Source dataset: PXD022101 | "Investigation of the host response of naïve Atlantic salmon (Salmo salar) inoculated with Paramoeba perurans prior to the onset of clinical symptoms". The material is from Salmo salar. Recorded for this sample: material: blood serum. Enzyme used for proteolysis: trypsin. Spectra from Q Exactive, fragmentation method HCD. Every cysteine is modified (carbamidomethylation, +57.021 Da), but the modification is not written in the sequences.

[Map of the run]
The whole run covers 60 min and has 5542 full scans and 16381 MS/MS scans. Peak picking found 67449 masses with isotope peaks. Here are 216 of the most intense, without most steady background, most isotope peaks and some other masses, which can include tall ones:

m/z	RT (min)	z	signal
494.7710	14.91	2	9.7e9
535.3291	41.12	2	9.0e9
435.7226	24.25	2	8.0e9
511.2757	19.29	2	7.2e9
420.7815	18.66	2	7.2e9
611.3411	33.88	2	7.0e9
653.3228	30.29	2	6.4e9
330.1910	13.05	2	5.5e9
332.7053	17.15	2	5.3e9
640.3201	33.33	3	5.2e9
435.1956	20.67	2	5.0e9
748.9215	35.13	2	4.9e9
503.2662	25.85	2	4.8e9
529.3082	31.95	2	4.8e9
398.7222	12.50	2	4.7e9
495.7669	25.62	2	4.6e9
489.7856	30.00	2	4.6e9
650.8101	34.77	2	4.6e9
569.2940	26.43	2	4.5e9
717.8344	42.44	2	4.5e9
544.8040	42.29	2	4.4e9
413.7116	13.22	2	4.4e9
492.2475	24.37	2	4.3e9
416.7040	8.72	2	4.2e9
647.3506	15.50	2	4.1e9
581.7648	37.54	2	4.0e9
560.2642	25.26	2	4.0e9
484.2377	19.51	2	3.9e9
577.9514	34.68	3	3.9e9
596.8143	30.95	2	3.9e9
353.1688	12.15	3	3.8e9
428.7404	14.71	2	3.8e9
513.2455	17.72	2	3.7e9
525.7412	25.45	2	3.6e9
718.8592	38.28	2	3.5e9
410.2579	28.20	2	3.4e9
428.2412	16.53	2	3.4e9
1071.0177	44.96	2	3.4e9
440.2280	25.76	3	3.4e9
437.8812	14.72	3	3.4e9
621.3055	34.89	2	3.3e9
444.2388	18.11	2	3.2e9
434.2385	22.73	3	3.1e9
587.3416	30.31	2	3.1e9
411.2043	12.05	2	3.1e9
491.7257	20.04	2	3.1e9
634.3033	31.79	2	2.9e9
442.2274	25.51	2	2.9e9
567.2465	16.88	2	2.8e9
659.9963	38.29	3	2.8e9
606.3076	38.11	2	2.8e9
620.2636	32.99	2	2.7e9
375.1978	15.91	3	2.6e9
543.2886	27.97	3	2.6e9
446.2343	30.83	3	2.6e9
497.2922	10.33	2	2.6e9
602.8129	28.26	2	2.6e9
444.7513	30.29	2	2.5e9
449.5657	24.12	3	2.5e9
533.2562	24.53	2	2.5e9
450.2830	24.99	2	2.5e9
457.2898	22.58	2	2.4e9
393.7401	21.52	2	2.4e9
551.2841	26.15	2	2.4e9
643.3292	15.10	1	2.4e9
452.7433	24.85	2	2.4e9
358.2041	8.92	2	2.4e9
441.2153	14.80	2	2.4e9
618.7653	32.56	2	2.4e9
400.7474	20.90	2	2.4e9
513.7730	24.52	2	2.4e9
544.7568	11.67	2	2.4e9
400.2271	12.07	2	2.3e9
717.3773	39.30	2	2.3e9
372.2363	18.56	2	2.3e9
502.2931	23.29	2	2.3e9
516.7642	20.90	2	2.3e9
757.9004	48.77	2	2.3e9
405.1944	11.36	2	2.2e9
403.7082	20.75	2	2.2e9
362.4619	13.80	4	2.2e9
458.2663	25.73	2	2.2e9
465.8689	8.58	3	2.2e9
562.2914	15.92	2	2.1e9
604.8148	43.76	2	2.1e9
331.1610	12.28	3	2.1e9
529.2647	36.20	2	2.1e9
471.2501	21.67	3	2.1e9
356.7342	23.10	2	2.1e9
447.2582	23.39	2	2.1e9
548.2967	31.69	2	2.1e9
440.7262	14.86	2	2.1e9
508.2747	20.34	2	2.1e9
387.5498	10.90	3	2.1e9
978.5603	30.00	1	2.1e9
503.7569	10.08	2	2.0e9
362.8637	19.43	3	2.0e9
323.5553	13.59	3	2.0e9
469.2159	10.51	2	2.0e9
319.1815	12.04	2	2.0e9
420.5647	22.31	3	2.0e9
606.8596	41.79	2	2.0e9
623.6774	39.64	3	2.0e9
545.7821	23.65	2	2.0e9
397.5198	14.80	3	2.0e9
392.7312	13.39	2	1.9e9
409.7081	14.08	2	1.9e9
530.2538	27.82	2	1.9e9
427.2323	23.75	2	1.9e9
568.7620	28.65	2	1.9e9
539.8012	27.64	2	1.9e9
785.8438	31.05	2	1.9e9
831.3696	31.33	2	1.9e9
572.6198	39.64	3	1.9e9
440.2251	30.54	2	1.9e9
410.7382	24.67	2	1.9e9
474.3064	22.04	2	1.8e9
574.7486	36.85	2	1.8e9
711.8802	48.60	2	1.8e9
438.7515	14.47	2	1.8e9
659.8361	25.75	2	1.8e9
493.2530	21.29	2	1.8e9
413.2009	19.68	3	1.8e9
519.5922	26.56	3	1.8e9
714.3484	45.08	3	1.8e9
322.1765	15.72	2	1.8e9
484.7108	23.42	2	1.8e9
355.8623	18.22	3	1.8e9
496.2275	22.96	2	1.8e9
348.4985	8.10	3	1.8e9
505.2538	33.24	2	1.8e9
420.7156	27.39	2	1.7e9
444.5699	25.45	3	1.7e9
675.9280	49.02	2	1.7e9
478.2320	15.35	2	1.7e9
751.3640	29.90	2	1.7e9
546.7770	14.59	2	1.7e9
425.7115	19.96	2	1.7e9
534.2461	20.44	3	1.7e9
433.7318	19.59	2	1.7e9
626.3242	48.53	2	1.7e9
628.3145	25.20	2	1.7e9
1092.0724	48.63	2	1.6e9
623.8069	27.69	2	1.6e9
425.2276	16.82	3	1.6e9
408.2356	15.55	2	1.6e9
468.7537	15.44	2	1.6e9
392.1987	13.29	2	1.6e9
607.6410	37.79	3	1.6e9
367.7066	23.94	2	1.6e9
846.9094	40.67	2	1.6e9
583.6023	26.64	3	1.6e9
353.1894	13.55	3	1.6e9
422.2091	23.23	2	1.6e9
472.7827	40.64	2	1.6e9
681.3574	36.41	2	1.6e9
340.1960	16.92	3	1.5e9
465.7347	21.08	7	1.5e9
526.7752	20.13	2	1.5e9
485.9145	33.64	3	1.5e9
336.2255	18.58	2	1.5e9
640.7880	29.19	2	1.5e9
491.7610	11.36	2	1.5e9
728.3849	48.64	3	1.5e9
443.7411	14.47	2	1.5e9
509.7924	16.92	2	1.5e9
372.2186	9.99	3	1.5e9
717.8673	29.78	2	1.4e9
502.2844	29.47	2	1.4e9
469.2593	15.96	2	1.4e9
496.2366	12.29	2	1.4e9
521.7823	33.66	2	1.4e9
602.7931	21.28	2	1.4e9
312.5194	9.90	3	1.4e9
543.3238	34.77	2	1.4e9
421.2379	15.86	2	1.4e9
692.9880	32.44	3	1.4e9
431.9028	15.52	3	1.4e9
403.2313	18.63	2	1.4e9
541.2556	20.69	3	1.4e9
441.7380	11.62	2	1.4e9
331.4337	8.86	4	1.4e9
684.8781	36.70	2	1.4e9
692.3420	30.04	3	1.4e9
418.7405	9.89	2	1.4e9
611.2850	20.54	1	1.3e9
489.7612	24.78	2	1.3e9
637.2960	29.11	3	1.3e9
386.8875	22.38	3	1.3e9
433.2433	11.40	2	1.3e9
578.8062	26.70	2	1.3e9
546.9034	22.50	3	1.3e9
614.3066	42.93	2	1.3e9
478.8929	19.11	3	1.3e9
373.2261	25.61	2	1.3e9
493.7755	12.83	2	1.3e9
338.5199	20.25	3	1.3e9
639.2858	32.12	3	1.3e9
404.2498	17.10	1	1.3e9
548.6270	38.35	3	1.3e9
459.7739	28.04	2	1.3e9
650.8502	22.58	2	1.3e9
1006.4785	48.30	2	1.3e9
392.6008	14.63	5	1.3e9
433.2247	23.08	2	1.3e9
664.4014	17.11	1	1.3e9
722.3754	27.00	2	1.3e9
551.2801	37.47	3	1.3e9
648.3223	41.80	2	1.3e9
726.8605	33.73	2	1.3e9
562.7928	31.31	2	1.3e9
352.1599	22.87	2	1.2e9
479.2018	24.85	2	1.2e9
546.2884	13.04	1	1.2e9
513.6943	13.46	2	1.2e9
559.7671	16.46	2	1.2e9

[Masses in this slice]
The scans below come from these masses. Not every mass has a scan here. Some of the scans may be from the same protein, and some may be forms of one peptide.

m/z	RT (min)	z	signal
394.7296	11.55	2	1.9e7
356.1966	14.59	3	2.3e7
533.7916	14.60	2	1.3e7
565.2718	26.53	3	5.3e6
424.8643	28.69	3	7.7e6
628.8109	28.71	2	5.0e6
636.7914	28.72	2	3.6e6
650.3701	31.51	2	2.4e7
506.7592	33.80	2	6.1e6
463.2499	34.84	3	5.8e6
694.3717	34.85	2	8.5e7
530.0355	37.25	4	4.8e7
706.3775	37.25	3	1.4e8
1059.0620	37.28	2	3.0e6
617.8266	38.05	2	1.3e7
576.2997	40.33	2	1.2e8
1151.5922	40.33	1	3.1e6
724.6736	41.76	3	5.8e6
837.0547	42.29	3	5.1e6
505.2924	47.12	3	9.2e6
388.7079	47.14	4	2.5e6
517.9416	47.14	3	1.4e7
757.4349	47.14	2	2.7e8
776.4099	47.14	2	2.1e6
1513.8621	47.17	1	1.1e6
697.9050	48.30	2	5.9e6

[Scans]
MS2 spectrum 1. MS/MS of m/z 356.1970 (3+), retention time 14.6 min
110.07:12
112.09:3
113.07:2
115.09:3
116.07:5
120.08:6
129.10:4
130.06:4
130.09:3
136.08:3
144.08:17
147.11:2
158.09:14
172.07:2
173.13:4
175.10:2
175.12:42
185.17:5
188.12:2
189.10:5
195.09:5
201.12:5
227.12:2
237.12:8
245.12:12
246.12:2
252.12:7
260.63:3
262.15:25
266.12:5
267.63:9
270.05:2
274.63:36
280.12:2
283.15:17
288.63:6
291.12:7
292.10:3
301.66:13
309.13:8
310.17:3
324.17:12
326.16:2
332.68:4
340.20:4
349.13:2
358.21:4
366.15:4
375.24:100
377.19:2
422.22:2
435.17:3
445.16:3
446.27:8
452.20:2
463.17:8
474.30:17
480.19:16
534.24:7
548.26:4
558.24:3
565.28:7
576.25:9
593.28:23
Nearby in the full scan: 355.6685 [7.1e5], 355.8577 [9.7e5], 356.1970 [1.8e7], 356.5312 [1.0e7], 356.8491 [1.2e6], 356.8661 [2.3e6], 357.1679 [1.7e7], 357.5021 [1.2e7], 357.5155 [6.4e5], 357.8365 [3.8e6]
Interpretation: GNHGNLVLSR
Certainty: 99%
Peak labels: y1 = 175.12, y2 = 262.15, y3 = 375.24, y3^2+ = 188.12, y4 = 474.30, b2 = 172.07, b3 = 309.13, b4 = 366.15, b5 = 480.19, b6 = 593.28, y1-17 = 158.09, y2-17 = 245.12, y3-17 = 358.21, b3-18 = 291.12, b3-17 = 292.10, b4-17 = 349.13, b5-17 = 463.17, b6-17 = 576.25, b6-17^2+ = 288.63, a5 = 452.20, a6 = 565.28, int. LS-28 = 173.13, int. HG = 195.09, int. LS = 201.12, int. HGNL = 422.22, imm(H) = 110.07, imm(R-17) = 112.09

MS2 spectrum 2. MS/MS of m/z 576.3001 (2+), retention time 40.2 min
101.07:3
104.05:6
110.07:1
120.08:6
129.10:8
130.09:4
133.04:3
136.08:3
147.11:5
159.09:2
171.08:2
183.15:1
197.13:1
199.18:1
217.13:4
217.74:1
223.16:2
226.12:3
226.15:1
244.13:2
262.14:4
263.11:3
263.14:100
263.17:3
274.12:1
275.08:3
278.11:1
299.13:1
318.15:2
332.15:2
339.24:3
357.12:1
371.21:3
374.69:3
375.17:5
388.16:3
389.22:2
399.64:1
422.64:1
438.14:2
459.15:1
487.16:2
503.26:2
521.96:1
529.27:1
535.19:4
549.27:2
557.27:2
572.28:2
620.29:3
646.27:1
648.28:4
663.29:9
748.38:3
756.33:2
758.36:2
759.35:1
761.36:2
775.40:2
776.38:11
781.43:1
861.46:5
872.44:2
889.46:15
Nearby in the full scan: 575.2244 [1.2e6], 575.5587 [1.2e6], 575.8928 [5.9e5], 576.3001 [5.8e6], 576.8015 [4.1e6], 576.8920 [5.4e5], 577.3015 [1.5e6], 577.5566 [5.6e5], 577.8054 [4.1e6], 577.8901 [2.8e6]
Interpretation: KPYNCIIPF
Certainty: 99%
Peak labels: y2 = 263.14, b2 = 226.15, b3 = 389.22, b4 = 503.26, b5 = 663.29, b5^2+ = 332.15, b6 = 776.38, b7 = 889.46, b3-18 = 371.21, b5-17 = 646.27, b6-18 = 758.36, b6-17 = 759.35, b7-17 = 872.44, a6 = 748.38, a7 = 861.46, int. CI = 274.12, int. NC = 275.08, int. YN = 278.11, int. PYN = 375.17, int. NCI = 388.16, int. YNC = 438.14, int. PYNC = 535.19, int. PYNCI = 648.28, int. PYNCII = 761.36, imm(F) = 120.08, imm(C(cam)) = 133.04, imm(Y) = 136.08

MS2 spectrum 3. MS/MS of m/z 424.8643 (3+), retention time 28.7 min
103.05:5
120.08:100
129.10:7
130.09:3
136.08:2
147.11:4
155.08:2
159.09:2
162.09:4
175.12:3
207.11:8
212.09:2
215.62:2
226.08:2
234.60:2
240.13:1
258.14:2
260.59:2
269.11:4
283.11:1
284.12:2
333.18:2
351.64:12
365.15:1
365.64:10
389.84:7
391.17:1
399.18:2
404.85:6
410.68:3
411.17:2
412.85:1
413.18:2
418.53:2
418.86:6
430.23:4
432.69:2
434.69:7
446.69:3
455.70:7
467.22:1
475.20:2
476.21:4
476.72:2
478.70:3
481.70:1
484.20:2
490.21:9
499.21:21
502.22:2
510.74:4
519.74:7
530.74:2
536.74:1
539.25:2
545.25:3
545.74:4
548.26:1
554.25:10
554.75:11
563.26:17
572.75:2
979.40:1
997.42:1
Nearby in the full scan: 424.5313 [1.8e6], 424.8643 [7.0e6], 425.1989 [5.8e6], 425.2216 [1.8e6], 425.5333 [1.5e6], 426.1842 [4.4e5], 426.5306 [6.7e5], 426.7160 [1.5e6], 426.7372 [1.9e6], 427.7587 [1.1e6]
Interpretation: FSSLQELPGEK with a calcium ion in place of two protons (+37.947 Da) (unlocalised)
Certainty: 90%
Peak labels: y1 = 147.11, y3 = 333.18, y4 = 430.23, y4^2+ = 215.62, y9^2+ = 519.74, y10^2+ = 563.26, y1-18 = 129.10, y1-17 = 130.09, y2-18 = 258.14, y7-18^2+ = 410.68, y7-17^2+ = 411.17, y8-18^2+ = 467.22, y9-18^2+ = 510.74, y10-18^2+ = 554.25, y10-17^2+ = 554.75, a2 = 207.11, precursor-18^3+ = 418.86, int. PG = 155.08, int. PGE = 284.12, imm(F) = 120.08

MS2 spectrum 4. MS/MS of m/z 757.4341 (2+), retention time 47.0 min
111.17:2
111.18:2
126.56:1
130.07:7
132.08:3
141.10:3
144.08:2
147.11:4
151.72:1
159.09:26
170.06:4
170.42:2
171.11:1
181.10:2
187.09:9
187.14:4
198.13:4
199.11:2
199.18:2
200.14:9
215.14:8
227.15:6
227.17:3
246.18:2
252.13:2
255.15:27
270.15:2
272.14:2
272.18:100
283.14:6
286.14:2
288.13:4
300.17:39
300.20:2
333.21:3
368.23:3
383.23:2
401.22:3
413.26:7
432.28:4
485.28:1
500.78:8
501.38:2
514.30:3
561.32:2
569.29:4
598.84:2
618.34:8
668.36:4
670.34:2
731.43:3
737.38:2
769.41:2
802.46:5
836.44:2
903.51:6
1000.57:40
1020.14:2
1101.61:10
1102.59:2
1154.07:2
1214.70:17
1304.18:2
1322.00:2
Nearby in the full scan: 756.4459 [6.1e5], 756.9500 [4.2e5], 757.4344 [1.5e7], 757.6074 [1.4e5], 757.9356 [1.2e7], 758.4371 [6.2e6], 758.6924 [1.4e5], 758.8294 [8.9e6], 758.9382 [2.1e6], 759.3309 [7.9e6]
Interpretation: WILTPTALGEVSVK
Certainty: 99%
Peak labels: y1 = 147.11, y2 = 246.18, y3 = 333.21, y4 = 432.28, y5 = 561.32, y6 = 618.34, y7 = 731.43, y8 = 802.46, y9 = 903.51, y10 = 1000.57, y10^2+ = 500.78, y11 = 1101.61, y12 = 1214.70, b2 = 300.17, b3 = 413.26, b4 = 514.30, y12-18^2+ = 598.84, a2 = 272.18, int. LG = 171.11, int. TP-18 = 181.10, int. LT-28 = 187.14, int. TP = 199.11, int. IL-28 = 199.18, int. LT = 215.14, int. IL = 227.17, int. PTA-18 = 252.13, int. PTA = 270.15, int. PTAL = 383.23, int. PTALGE = 569.29, imm(W) = 159.09

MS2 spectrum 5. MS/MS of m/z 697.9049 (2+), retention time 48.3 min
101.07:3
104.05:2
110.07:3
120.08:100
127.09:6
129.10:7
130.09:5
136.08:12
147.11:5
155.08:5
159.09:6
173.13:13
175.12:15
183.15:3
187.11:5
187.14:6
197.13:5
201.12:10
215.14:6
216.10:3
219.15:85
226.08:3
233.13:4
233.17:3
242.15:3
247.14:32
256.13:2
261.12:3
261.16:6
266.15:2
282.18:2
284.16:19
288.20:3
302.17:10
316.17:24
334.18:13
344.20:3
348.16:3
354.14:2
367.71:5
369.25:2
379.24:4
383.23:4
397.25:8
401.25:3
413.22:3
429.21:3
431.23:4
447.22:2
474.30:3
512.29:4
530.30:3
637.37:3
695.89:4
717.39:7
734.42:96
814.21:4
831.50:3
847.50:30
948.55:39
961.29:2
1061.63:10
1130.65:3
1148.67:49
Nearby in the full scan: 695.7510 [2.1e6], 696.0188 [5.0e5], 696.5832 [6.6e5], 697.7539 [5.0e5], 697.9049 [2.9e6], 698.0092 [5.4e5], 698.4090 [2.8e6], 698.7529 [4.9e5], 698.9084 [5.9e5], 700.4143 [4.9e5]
Interpretation: FVSLTLPYSVIR
Certainty: 99%
Peak labels: y1 = 175.12, y2 = 288.20, y4 = 474.30, y5 = 637.37, y6 = 734.42, y6^2+ = 367.71, y7 = 847.50, y8 = 948.55, y9 = 1061.63, y10 = 1148.67, b2 = 247.14, b3 = 334.18, y6-17 = 717.39, y10-18 = 1130.65, b3-18 = 316.17, b5-18 = 530.30, a2 = 219.15, int. SL-28 = 173.13, int. VS = 187.11, int. LT-28 = 187.14, int. LT-18 = 197.13, int. SL = 201.12, int. LT = 215.14, int. PY-28 = 233.13, int. PY = 261.12, int. SLT-18 = 284.16, int. SLT = 302.17, int. PYS = 348.16, int. PYSV = 447.22, imm(F) = 120.08, imm(Y) = 136.08

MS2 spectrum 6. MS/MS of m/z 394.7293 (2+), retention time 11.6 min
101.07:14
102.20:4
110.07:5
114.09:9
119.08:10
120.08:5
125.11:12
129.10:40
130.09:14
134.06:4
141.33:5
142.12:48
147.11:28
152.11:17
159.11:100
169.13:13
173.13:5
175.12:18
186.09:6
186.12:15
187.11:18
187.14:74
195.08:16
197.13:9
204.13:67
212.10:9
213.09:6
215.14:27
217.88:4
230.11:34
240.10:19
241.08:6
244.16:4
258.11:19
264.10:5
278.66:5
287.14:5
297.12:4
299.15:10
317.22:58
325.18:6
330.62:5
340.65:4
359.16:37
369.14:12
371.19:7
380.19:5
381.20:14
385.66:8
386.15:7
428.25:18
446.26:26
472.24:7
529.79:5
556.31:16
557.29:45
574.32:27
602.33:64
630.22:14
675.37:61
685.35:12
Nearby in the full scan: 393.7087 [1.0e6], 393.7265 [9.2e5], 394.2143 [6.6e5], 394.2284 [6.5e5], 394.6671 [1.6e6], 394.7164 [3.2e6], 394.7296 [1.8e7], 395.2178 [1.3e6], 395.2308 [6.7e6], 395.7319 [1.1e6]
Interpretation: LTQEIGK
Certainty: 99%
Peak labels: y1 = 147.11, y2 = 204.13, y3 = 317.22, y4 = 446.26, y5 = 574.32, y6 = 675.37, b2 = 215.14, b4 = 472.24, y1-18 = 129.10, y1-17 = 130.09, y2-18 = 186.12, y2-17 = 187.11, y4-18 = 428.25, y5-18 = 556.31, y5-17 = 557.29, y5-18^2+ = 278.66, b2-18 = 197.13, b3-18 = 325.18, a2 = 187.14, int. TQ-18 = 212.10, int. TQ = 230.11, int. QE-18 = 240.10, int. QE = 258.11, int. TQE = 359.16, int. QEI = 371.19, imm(Q) = 101.07

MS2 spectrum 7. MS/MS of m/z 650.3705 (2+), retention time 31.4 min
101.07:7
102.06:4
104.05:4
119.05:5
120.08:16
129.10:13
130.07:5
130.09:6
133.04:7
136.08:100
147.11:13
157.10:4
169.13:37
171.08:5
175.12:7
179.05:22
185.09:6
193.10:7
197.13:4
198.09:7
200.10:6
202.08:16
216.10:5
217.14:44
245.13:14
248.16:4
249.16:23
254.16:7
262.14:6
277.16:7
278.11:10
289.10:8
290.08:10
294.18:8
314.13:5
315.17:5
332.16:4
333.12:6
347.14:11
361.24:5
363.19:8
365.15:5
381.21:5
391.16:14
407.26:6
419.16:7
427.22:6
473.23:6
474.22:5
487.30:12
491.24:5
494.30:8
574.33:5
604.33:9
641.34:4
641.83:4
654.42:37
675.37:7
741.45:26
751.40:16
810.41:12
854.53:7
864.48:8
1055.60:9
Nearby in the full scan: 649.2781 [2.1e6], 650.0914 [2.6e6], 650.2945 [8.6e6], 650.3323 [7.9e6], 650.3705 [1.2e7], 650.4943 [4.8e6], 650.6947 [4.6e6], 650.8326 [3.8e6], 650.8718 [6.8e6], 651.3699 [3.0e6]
Interpretation: IMSNISPPVITK
Certainty: 99%
Peak labels: y1 = 147.11, y2 = 248.16, y3 = 361.24, y6 = 654.42, y7 = 741.45, y8 = 854.53, y10 = 1055.60, b2 = 245.13, b3 = 332.16, y1-18 = 129.10, y1-17 = 130.09, a2 = 217.14, int. PPV = 294.18, int. SNI = 315.17, int. MSN = 333.12, int. SPPV = 381.21, int. PPVI = 407.26, imm(M) = 104.05

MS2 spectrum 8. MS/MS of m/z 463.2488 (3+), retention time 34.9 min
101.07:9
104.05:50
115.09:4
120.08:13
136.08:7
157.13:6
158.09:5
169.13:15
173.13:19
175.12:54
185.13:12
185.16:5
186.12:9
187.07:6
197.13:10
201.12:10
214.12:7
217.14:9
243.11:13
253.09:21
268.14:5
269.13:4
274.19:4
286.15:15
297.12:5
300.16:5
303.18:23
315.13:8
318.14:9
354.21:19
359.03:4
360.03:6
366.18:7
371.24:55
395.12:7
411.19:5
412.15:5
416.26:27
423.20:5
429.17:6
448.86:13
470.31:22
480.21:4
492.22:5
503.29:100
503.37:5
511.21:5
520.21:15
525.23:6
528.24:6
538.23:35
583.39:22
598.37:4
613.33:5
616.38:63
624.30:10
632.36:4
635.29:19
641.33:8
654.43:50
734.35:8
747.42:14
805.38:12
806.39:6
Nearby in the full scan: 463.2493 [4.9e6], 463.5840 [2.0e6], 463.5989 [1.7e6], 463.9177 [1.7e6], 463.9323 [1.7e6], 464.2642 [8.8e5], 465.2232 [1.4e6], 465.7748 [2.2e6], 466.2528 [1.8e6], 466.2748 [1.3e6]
Interpretation: VNQGELMLSLQR
Certainty: 99%
Peak labels: y1 = 175.12, y2 = 303.18, y3 = 416.26, y4 = 503.29, y5 = 616.38, y6 = 747.42, b2 = 214.12, b5 = 528.24, b6 = 641.33, y1-17 = 158.09, y2-17 = 286.15, y5-18 = 598.37, b5-17 = 511.21, b6-17 = 624.30, a2 = 186.12, a6 = 613.33, int. LS-28 = 173.13, int. GE = 187.07, int. LS = 201.12, int. NQ = 243.11, int. QGE-18 = 297.12, int. GEL = 300.16, int. QGE = 315.13, int. NQGE = 429.17, imm(Q) = 101.07, imm(M) = 104.05
Another precursor seems to contribute: DHLGDPVALVPVR, 3+, precursor 463.26. Ions: b2 = 253.09, y2 = 274.19, b3 = 366.18, y3 = 371.24, b4 = 423.20, y4 = 470.31, b5 = 538.23, y5 = 583.39, y6 = 654.43, b7 = 734.35

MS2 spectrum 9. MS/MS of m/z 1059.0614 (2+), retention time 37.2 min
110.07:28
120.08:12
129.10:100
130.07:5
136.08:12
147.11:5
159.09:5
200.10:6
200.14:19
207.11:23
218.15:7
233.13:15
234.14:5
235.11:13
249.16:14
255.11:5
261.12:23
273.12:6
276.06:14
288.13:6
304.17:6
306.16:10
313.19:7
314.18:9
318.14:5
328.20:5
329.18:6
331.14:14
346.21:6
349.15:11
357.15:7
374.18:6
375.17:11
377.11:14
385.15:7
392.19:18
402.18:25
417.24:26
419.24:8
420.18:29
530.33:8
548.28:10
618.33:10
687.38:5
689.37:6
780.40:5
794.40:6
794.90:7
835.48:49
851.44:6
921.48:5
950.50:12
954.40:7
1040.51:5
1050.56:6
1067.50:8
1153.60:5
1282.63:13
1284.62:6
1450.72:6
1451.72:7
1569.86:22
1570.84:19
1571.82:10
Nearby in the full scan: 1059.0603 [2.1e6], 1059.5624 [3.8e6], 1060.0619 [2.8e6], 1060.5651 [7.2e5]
Interpretation: SFGGAKPYIFVDPAHIAQAK
Certainty: 99%
Peak labels: y1 = 147.11, y2 = 218.15, y3 = 346.21, y4 = 417.24, y5 = 530.33, y8 = 835.48, y9 = 950.50, b2 = 235.11, b4 = 349.15, b5 = 420.18, b6 = 548.28, b9 = 921.48, b15^2+ = 794.40, y1-18 = 129.10, y2-18 = 200.14, y3-18 = 328.20, y3-17 = 329.18, b4-18 = 331.14, b5-18 = 402.18, a2 = 207.11, a5 = 392.19, int. AQ = 200.10, int. PY-28 = 233.13, int. PY = 261.12, int. PAH = 306.16, int. IAQ = 313.19, int. GGAK = 314.18, int. PAHI = 419.24, int. PAHIAQ = 618.33, imm(H) = 110.07, imm(F) = 120.08, imm(Y) = 136.08, b15^2+ M+1 = 794.90

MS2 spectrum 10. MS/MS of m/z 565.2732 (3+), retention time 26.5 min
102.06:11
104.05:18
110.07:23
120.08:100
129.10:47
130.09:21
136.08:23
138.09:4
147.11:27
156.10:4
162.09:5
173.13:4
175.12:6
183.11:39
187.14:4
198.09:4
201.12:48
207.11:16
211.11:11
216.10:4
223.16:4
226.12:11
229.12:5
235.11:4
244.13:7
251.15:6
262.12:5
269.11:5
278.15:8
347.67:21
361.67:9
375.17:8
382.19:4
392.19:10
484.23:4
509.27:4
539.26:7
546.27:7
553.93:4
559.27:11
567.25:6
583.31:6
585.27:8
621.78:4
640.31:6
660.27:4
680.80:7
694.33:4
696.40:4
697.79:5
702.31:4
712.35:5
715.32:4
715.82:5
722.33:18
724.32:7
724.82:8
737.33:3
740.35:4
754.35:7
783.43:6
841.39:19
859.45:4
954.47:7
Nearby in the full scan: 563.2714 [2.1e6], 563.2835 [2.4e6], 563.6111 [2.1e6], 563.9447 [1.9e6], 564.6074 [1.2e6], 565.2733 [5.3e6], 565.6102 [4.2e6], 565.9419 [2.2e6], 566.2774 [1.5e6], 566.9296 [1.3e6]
Interpretation: EVDKMHLSNTFNMK
Certainty: 99%
Peak labels: y1 = 147.11, y2 = 278.15, y3 = 392.19, y4 = 539.26, y5 = 640.31, y6 = 754.35, y7 = 841.39, y8 = 954.47, y9^2+ = 546.27, b2 = 229.12, b6 = 740.35, y1-18 = 129.10, y1-17 = 130.09, y3-17 = 375.17, y6-17 = 737.33, y12-17^2+ = 724.82, b2-18 = 211.11, b5-18 = 585.27, b6-18 = 722.33, b6-18^2+ = 361.67, a1 = 102.06, a2 = 201.12, a6 = 712.35, precursor-18^3+ = 559.27, int. NT-18 = 198.09, int. NT = 216.10, int. HL-28 = 223.16, int. DK = 244.13, int. HL = 251.15, int. FN = 262.12, int. MH = 269.11, int. MHL = 382.19, imm(M) = 104.05, imm(H) = 110.07, imm(F) = 120.08

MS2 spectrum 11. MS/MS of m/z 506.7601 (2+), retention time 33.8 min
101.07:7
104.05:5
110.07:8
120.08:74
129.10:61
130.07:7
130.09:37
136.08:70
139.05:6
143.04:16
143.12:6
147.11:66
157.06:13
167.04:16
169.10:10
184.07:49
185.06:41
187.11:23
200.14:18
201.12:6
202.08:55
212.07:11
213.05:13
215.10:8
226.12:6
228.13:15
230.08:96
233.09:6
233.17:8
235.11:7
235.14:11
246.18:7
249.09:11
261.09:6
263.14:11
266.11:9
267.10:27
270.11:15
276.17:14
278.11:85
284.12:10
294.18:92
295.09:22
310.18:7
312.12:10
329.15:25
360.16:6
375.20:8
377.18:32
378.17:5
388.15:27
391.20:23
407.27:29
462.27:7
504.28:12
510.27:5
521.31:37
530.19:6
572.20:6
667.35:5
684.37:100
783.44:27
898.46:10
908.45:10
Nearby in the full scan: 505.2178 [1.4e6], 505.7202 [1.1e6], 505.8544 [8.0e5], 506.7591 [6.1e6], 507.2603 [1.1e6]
Interpretation: NDVYNIFK
Certainty: 99%
Peak labels: y1 = 147.11, y2 = 294.18, y3 = 407.27, y4 = 521.31, y5 = 684.37, y6 = 783.44, y7 = 898.46, b2 = 230.08, b3 = 329.15, y1-18 = 129.10, y1-17 = 130.09, y2-18 = 276.17, y4-17 = 504.28, y5-17 = 667.35, b2-18 = 212.07, b2-17 = 213.05, b3-17 = 312.12, a2 = 202.08, int. DV-28 = 187.11, int. NI-28 = 200.14, int. DV = 215.10, int. NI = 228.13, int. VY-28 = 235.14, int. VY = 263.14, int. YN = 278.11, int. NIF = 375.20, int. VYN = 377.18, int. DVY = 378.17, int. YNI = 391.20, imm(F) = 120.08, imm(Y) = 136.08

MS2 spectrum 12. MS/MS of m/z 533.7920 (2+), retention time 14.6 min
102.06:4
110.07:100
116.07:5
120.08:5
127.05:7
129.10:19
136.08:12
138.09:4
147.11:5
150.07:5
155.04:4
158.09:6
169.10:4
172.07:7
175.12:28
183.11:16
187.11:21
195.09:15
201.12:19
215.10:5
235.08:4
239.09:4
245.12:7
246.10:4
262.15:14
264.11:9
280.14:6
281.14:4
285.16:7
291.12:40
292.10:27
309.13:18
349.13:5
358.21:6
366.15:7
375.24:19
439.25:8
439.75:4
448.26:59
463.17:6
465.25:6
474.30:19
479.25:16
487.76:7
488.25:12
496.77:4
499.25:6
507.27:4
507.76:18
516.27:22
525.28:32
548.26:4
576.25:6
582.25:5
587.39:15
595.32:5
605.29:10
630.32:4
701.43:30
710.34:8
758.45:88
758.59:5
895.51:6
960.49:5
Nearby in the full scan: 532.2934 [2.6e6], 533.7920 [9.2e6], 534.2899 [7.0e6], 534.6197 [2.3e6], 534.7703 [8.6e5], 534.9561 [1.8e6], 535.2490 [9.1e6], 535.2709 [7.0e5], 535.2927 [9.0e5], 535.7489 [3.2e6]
Same neutral mass as scan 1, in a different charge state and at about the same time. Shared peaks include that scan's b2, b3, b4, y1, y2, y3 and y4.
Interpretation: GNHGNLVLSR
Certainty: 99%
Peak labels: y1 = 175.12, y2 = 262.15, y3 = 375.24, y4 = 474.30, y5 = 587.39, y6 = 701.43, y7 = 758.45, y8 = 895.51, y8^2+ = 448.26, b2 = 172.07, b3 = 309.13, b4 = 366.15, y1-17 = 158.09, y2-17 = 245.12, y3-17 = 358.21, y8-18^2+ = 439.25, y8-17^2+ = 439.75, y9-17^2+ = 496.77, b2-17 = 155.04, b3-18 = 291.12, b3-17 = 292.10, b4-17 = 349.13, b5-17 = 463.17, b6-17 = 576.25, a3 = 281.14, precursor-17^2+ = 525.28, int. LS-18 = 183.11, int. HG = 195.09, int. LS = 201.12, int. GNL = 285.16, imm(H) = 110.07

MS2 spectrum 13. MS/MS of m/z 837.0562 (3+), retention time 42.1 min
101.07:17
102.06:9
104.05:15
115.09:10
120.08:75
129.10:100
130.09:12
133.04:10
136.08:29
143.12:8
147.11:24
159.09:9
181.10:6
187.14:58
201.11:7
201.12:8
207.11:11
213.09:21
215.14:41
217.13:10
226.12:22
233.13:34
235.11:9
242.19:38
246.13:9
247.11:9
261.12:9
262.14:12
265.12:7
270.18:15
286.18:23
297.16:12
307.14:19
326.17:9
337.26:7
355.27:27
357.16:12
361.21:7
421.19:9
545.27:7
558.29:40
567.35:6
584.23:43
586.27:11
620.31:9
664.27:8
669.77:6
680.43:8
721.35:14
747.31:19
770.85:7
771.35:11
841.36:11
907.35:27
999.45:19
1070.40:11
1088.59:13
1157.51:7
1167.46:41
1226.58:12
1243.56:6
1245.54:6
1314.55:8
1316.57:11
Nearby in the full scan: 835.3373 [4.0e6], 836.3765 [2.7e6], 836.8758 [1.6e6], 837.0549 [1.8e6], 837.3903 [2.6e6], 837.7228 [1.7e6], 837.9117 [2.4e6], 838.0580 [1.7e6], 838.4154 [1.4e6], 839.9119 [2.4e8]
Interpretation: LKIPDIGTNNEFPYCYYNCK
Certainty: 99%
Peak labels: y1 = 147.11, y2 = 307.14, y3 = 421.19, y5 = 747.31, y6 = 907.35, y7 = 1070.40, y8 = 1167.46, y8^2+ = 584.23, b2 = 242.19, b3 = 355.27, b5 = 567.35, b6 = 680.43, y1-18 = 129.10, y1-17 = 130.09, b3-18 = 337.26, int. IPD = 326.17, imm(E) = 102.06, imm(F) = 120.08, imm(C(cam)) = 133.04, imm(Y) = 136.08

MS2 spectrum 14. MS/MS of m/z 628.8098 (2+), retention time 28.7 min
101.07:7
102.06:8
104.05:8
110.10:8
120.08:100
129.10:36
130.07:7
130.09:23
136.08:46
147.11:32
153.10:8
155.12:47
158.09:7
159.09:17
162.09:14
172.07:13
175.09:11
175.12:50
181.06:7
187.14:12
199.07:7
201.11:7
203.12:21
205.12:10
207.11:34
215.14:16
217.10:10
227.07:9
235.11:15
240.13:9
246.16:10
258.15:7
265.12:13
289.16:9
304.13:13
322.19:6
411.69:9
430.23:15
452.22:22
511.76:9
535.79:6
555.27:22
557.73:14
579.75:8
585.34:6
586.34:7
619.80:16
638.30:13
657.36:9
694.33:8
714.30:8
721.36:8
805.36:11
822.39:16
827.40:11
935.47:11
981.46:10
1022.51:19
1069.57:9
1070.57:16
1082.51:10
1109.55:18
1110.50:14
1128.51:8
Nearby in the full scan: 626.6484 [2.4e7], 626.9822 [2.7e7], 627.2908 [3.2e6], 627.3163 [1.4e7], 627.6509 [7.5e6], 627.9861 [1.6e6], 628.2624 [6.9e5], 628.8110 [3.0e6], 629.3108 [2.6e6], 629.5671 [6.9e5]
Relative to scan 3, the neutral mass is about 15.97 Da lighter. Shared peaks include that scan's y1 and y4. Shifted by that mass, divided by the ion's charge: that scan's y9^2+ to 511.76, y10^2+ to 555.27.
Interpretation: FSSLQELPGEK and a sodium ion in place of a proton (+21.982 Da), position not fixed by the fragments
Certainty: 90%
Peak labels: y1 = 147.11, y4 = 430.23, y6 = 694.33, y7 = 822.39, y8 = 935.47, y9 = 1022.51, y9^2+ = 511.76, y10 = 1109.55, y10^2+ = 555.27, b2 = 235.11, b6 = 714.30, b7 = 827.40, b9 = 981.46, b10 = 1110.50, y1-18 = 129.10, y1-17 = 130.09, y2-18 = 258.15, y7-17 = 805.36, b2-18 = 217.10, b3-18 = 304.13, a2 = 207.11, a10 = 1082.51, precursor-18^2+ = 619.80, imm(Q) = 101.07, imm(E) = 102.06, imm(F) = 120.08

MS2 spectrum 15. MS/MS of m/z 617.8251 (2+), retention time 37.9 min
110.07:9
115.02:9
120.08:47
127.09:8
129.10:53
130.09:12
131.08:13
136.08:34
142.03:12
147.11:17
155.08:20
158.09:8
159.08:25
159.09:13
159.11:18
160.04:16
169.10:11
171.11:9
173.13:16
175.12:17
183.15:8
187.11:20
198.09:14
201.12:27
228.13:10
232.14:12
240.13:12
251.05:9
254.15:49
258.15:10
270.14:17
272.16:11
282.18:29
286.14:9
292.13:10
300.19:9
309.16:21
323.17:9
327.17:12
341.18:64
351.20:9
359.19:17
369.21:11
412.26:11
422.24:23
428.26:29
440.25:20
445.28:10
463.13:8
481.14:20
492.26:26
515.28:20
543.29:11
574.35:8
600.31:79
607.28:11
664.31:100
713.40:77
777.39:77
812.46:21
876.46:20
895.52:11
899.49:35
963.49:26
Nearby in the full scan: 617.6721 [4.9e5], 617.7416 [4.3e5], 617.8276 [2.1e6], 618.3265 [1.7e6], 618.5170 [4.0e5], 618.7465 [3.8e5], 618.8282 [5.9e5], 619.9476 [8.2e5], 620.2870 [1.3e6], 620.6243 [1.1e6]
Interpretation: ASLSVLGDLM(+15.99)GR
Certainty: 99%
Peak labels: y1 = 175.12, y2 = 232.14, y4 = 492.26, y5 = 607.28, y6 = 664.31, y7 = 777.39, y8 = 876.46, y9 = 963.49, b2 = 159.08, b3 = 272.16, b4 = 359.19, y1-17 = 158.09, y4-64 = 428.26, y5-64 = 543.29, y6-64 = 600.31, y7-64 = 713.40, y8-64 = 812.46, y9-64 = 899.49, b3-18 = 254.15, b4-18 = 341.18, b5-18 = 440.25, a2 = 131.08, int. LSV-18 = 282.18, int. LGD = 286.14, int. LSV = 300.19

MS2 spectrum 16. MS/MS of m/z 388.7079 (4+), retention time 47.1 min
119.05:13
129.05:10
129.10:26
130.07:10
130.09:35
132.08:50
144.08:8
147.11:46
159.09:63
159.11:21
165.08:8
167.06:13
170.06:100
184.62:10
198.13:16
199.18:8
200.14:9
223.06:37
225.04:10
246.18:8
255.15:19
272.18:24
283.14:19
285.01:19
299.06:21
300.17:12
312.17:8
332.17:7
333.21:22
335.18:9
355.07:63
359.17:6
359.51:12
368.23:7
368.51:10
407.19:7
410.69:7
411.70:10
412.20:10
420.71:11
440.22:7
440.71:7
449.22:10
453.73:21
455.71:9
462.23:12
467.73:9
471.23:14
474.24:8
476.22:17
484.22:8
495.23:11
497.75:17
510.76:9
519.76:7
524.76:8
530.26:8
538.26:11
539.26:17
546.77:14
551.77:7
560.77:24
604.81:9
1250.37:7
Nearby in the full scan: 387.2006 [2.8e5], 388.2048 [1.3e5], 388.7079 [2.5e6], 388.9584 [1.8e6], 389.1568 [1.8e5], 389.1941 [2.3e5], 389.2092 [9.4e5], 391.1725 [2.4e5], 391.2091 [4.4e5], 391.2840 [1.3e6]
Compared with scan 4, this peptide measures about 37.95 Da heavier. The peaks in common include scan 4's b2, y1, y2 and y3. Shifted by that mass, divided by the ion's charge: that scan's y10^2+ to 519.76.
Interpretation: WILTPTALGEVSVK with a calcium ion in place of two protons (+37.947 Da); the site is not settled
Certainty: 90%
Peak labels: y1 = 147.11, y2 = 246.18, y3 = 333.21, y8^2+ = 420.71, y9^2+ = 471.23, y10^2+ = 519.76, b2 = 300.17, y1-18 = 129.10, y1-17 = 130.09, y8-18^2+ = 411.70, y8-17^2+ = 412.20, y9-18^2+ = 462.23, y10-18^2+ = 510.76, a2 = 272.18, imm(W) = 159.09

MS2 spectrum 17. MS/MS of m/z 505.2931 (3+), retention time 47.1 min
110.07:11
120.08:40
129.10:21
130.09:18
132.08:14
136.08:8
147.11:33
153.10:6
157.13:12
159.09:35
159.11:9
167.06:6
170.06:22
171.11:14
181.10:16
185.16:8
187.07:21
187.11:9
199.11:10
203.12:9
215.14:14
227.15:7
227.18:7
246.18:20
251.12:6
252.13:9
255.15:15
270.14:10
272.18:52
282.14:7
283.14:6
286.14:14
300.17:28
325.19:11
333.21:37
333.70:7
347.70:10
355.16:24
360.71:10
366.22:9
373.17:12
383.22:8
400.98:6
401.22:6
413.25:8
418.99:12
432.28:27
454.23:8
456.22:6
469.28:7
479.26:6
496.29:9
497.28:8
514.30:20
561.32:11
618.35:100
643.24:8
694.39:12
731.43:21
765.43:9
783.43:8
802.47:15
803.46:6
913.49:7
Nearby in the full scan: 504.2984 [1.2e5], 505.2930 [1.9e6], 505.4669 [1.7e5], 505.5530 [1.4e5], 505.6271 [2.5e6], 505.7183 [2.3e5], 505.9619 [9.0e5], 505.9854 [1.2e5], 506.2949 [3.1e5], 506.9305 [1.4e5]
The same neutral mass as scan 4, in a different charge state and at about the same time. Shared peaks include scan 4's y1, y2, y3, y4, y5, y6, y7 and y8.
Interpretation: WILTPTALGEVSVK
Certainty: 99%
Peak labels: y1 = 147.11, y2 = 246.18, y3 = 333.21, y4 = 432.28, y5 = 561.32, y6 = 618.35, y7 = 731.43, y7^2+ = 366.22, y8 = 802.47, b2 = 300.17, b3 = 413.25, b4 = 514.30, b7 = 783.43, y1-18 = 129.10, y1-17 = 130.09, b4-18 = 496.29, b6-18 = 694.39, b7-18 = 765.43, a2 = 272.18, int. VS-28 = 159.11, int. LG = 171.11, int. TP-18 = 181.10, int. GE = 187.07, int. VS = 187.11, int. TP = 199.11, int. LT = 215.14, int. IL = 227.18, int. PTA-18 = 252.13, int. PTA = 270.14, int. GEV = 286.14, int. GEVS = 373.17, imm(W) = 159.09

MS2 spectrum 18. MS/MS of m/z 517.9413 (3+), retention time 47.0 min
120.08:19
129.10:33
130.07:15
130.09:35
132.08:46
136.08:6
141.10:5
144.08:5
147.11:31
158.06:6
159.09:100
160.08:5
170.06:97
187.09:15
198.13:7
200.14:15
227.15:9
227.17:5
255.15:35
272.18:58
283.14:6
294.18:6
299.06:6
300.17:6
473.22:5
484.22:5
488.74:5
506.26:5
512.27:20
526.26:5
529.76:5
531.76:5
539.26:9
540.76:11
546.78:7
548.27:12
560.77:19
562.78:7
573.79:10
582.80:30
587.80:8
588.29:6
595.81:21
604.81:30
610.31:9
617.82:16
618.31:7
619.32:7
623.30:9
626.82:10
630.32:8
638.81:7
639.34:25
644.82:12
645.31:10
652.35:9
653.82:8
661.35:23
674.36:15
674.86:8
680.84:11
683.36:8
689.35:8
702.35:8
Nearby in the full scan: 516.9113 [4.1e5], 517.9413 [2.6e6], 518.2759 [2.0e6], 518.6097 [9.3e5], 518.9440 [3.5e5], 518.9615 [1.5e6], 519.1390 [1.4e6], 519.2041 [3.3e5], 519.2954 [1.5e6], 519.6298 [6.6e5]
Interpretation: WILTPTALGEVSVK with a calcium ion in place of two protons (+37.947 Da); the site is not settled
Certainty: 35%
Other candidates: other, probability 65%
Peak labels: y1 = 147.11, y12^2+ = 626.82, y13^2+ = 683.36, b2 = 300.17, y1-18 = 129.10, y1-17 = 130.09, y12-18^2+ = 617.82, y12-17^2+ = 618.31, y13-18^2+ = 674.36, y13-17^2+ = 674.86, a2 = 272.18, precursor-17^3+ = 512.27, imm(W) = 159.09

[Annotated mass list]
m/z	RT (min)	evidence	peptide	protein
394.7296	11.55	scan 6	LTQEIGK	si:ch211-194m7.8
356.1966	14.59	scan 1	GNHGNLVLSR	si:ch211-194m7.8
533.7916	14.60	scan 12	GNHGNLVLSR	si:ch211-194m7.8
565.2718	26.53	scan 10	EVDKMHLSNTFNMK	si:ch211-194m7.8
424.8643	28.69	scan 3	FSSLQELPGEK, carrying a calcium ion in place of two protons (+37.947 Da) at an undetermined site	Alpha-2-macroglobulin isoform X1 (A0ABM3FAX4)
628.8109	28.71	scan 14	FSSLQELPGEK plus a sodium ion in place of a proton (+21.982 Da), site not determined	Alpha-2-macroglobulin isoform X1 (A0ABM3FAX4)
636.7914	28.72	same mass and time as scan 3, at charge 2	FSSLQELPGEK and a calcium ion in place of two protons (+37.947 Da), position not fixed by the fragments	Alpha-2-macroglobulin isoform X1 (A0ABM3FAX4)
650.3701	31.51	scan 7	IMSNISPPVITK	si:ch211-194m7.8
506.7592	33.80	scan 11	NDVYNIFK	Alpha-2-macroglobulin isoform X1 (A0ABM3FAX4)
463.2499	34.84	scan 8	VNQGELMLSLQR	Alpha-2-macroglobulin isoform X1 (A0ABM3FAX4)
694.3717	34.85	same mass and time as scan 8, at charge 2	VNQGELMLSLQR	Alpha-2-macroglobulin isoform X1 (A0ABM3FAX4)
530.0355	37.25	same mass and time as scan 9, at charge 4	SFGGAKPYIFVDPAHIAQAK	Alpha-2-macroglobulin isoform X1 (A0ABM3FAX4)
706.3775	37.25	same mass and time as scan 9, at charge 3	SFGGAKPYIFVDPAHIAQAK	Alpha-2-macroglobulin isoform X1 (A0ABM3FAX4)
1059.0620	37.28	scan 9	SFGGAKPYIFVDPAHIAQAK	Alpha-2-macroglobulin isoform X1 (A0ABM3FAX4)
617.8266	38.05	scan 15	ASLSVLGDLM(+15.99)GR	Alpha-2-macroglobulin isoform X1 (A0ABM3FAX4)
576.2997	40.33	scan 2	KPYNCIIPF	Alpha-2-macroglobulin isoform X1 (A0ABM3FAX4)
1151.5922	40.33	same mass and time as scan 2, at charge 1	KPYNCIIPF	Alpha-2-macroglobulin isoform X1 (A0ABM3FAX4)
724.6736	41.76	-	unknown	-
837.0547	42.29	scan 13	LKIPDIGTNNEFPYCYYNCK	si:ch211-194m7.8
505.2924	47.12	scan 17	WILTPTALGEVSVK	Alpha-2-macroglobulin isoform X1 (A0ABM3FAX4)
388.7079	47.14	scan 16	WILTPTALGEVSVK + a calcium ion in place of two protons (+37.947 Da) (site open)	Alpha-2-macroglobulin isoform X1 (A0ABM3FAX4)
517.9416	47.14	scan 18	WILTPTALGEVSVK, carrying a calcium ion in place of two protons (+37.947 Da) at an undetermined site (only a guess)	Alpha-2-macroglobulin isoform X1 (A0ABM3FAX4), if the peptide is right
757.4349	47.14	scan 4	WILTPTALGEVSVK	Alpha-2-macroglobulin isoform X1 (A0ABM3FAX4)
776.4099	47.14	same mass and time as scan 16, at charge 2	WILTPTALGEVSVK plus a calcium ion in place of two protons (+37.947 Da), site not determined	Alpha-2-macroglobulin isoform X1 (A0ABM3FAX4)
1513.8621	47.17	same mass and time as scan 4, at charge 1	WILTPTALGEVSVK	Alpha-2-macroglobulin isoform X1 (A0ABM3FAX4)
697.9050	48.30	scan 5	FVSLTLPYSVIR	Alpha-2-macroglobulin isoform X1 (A0ABM3FAX4)

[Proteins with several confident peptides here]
- Scans 1, 6, 7, 10, 12 and 13: 5 peptides of Olfactomedin-4 (si:ch211-194m7.8, A0A1S3KM81). These scans cover residues 132-138, 142-155, 189-200, 311-330 and 352-361 of its 458 residues.
- Scans 2, 3, 4, 5, 8, 9, 11, 14, 15, 16 and 17: 8 peptides of Alpha-2-macroglobulin isoform X1 (LOC106612540, A0ABM3FAX4). These scans cover residues 526-537, 579-589, 696-703, 717-725, 832-843, 897-910, 985-996 and 1085-1104 of its 1496 residues. Scan 18 may belong here too.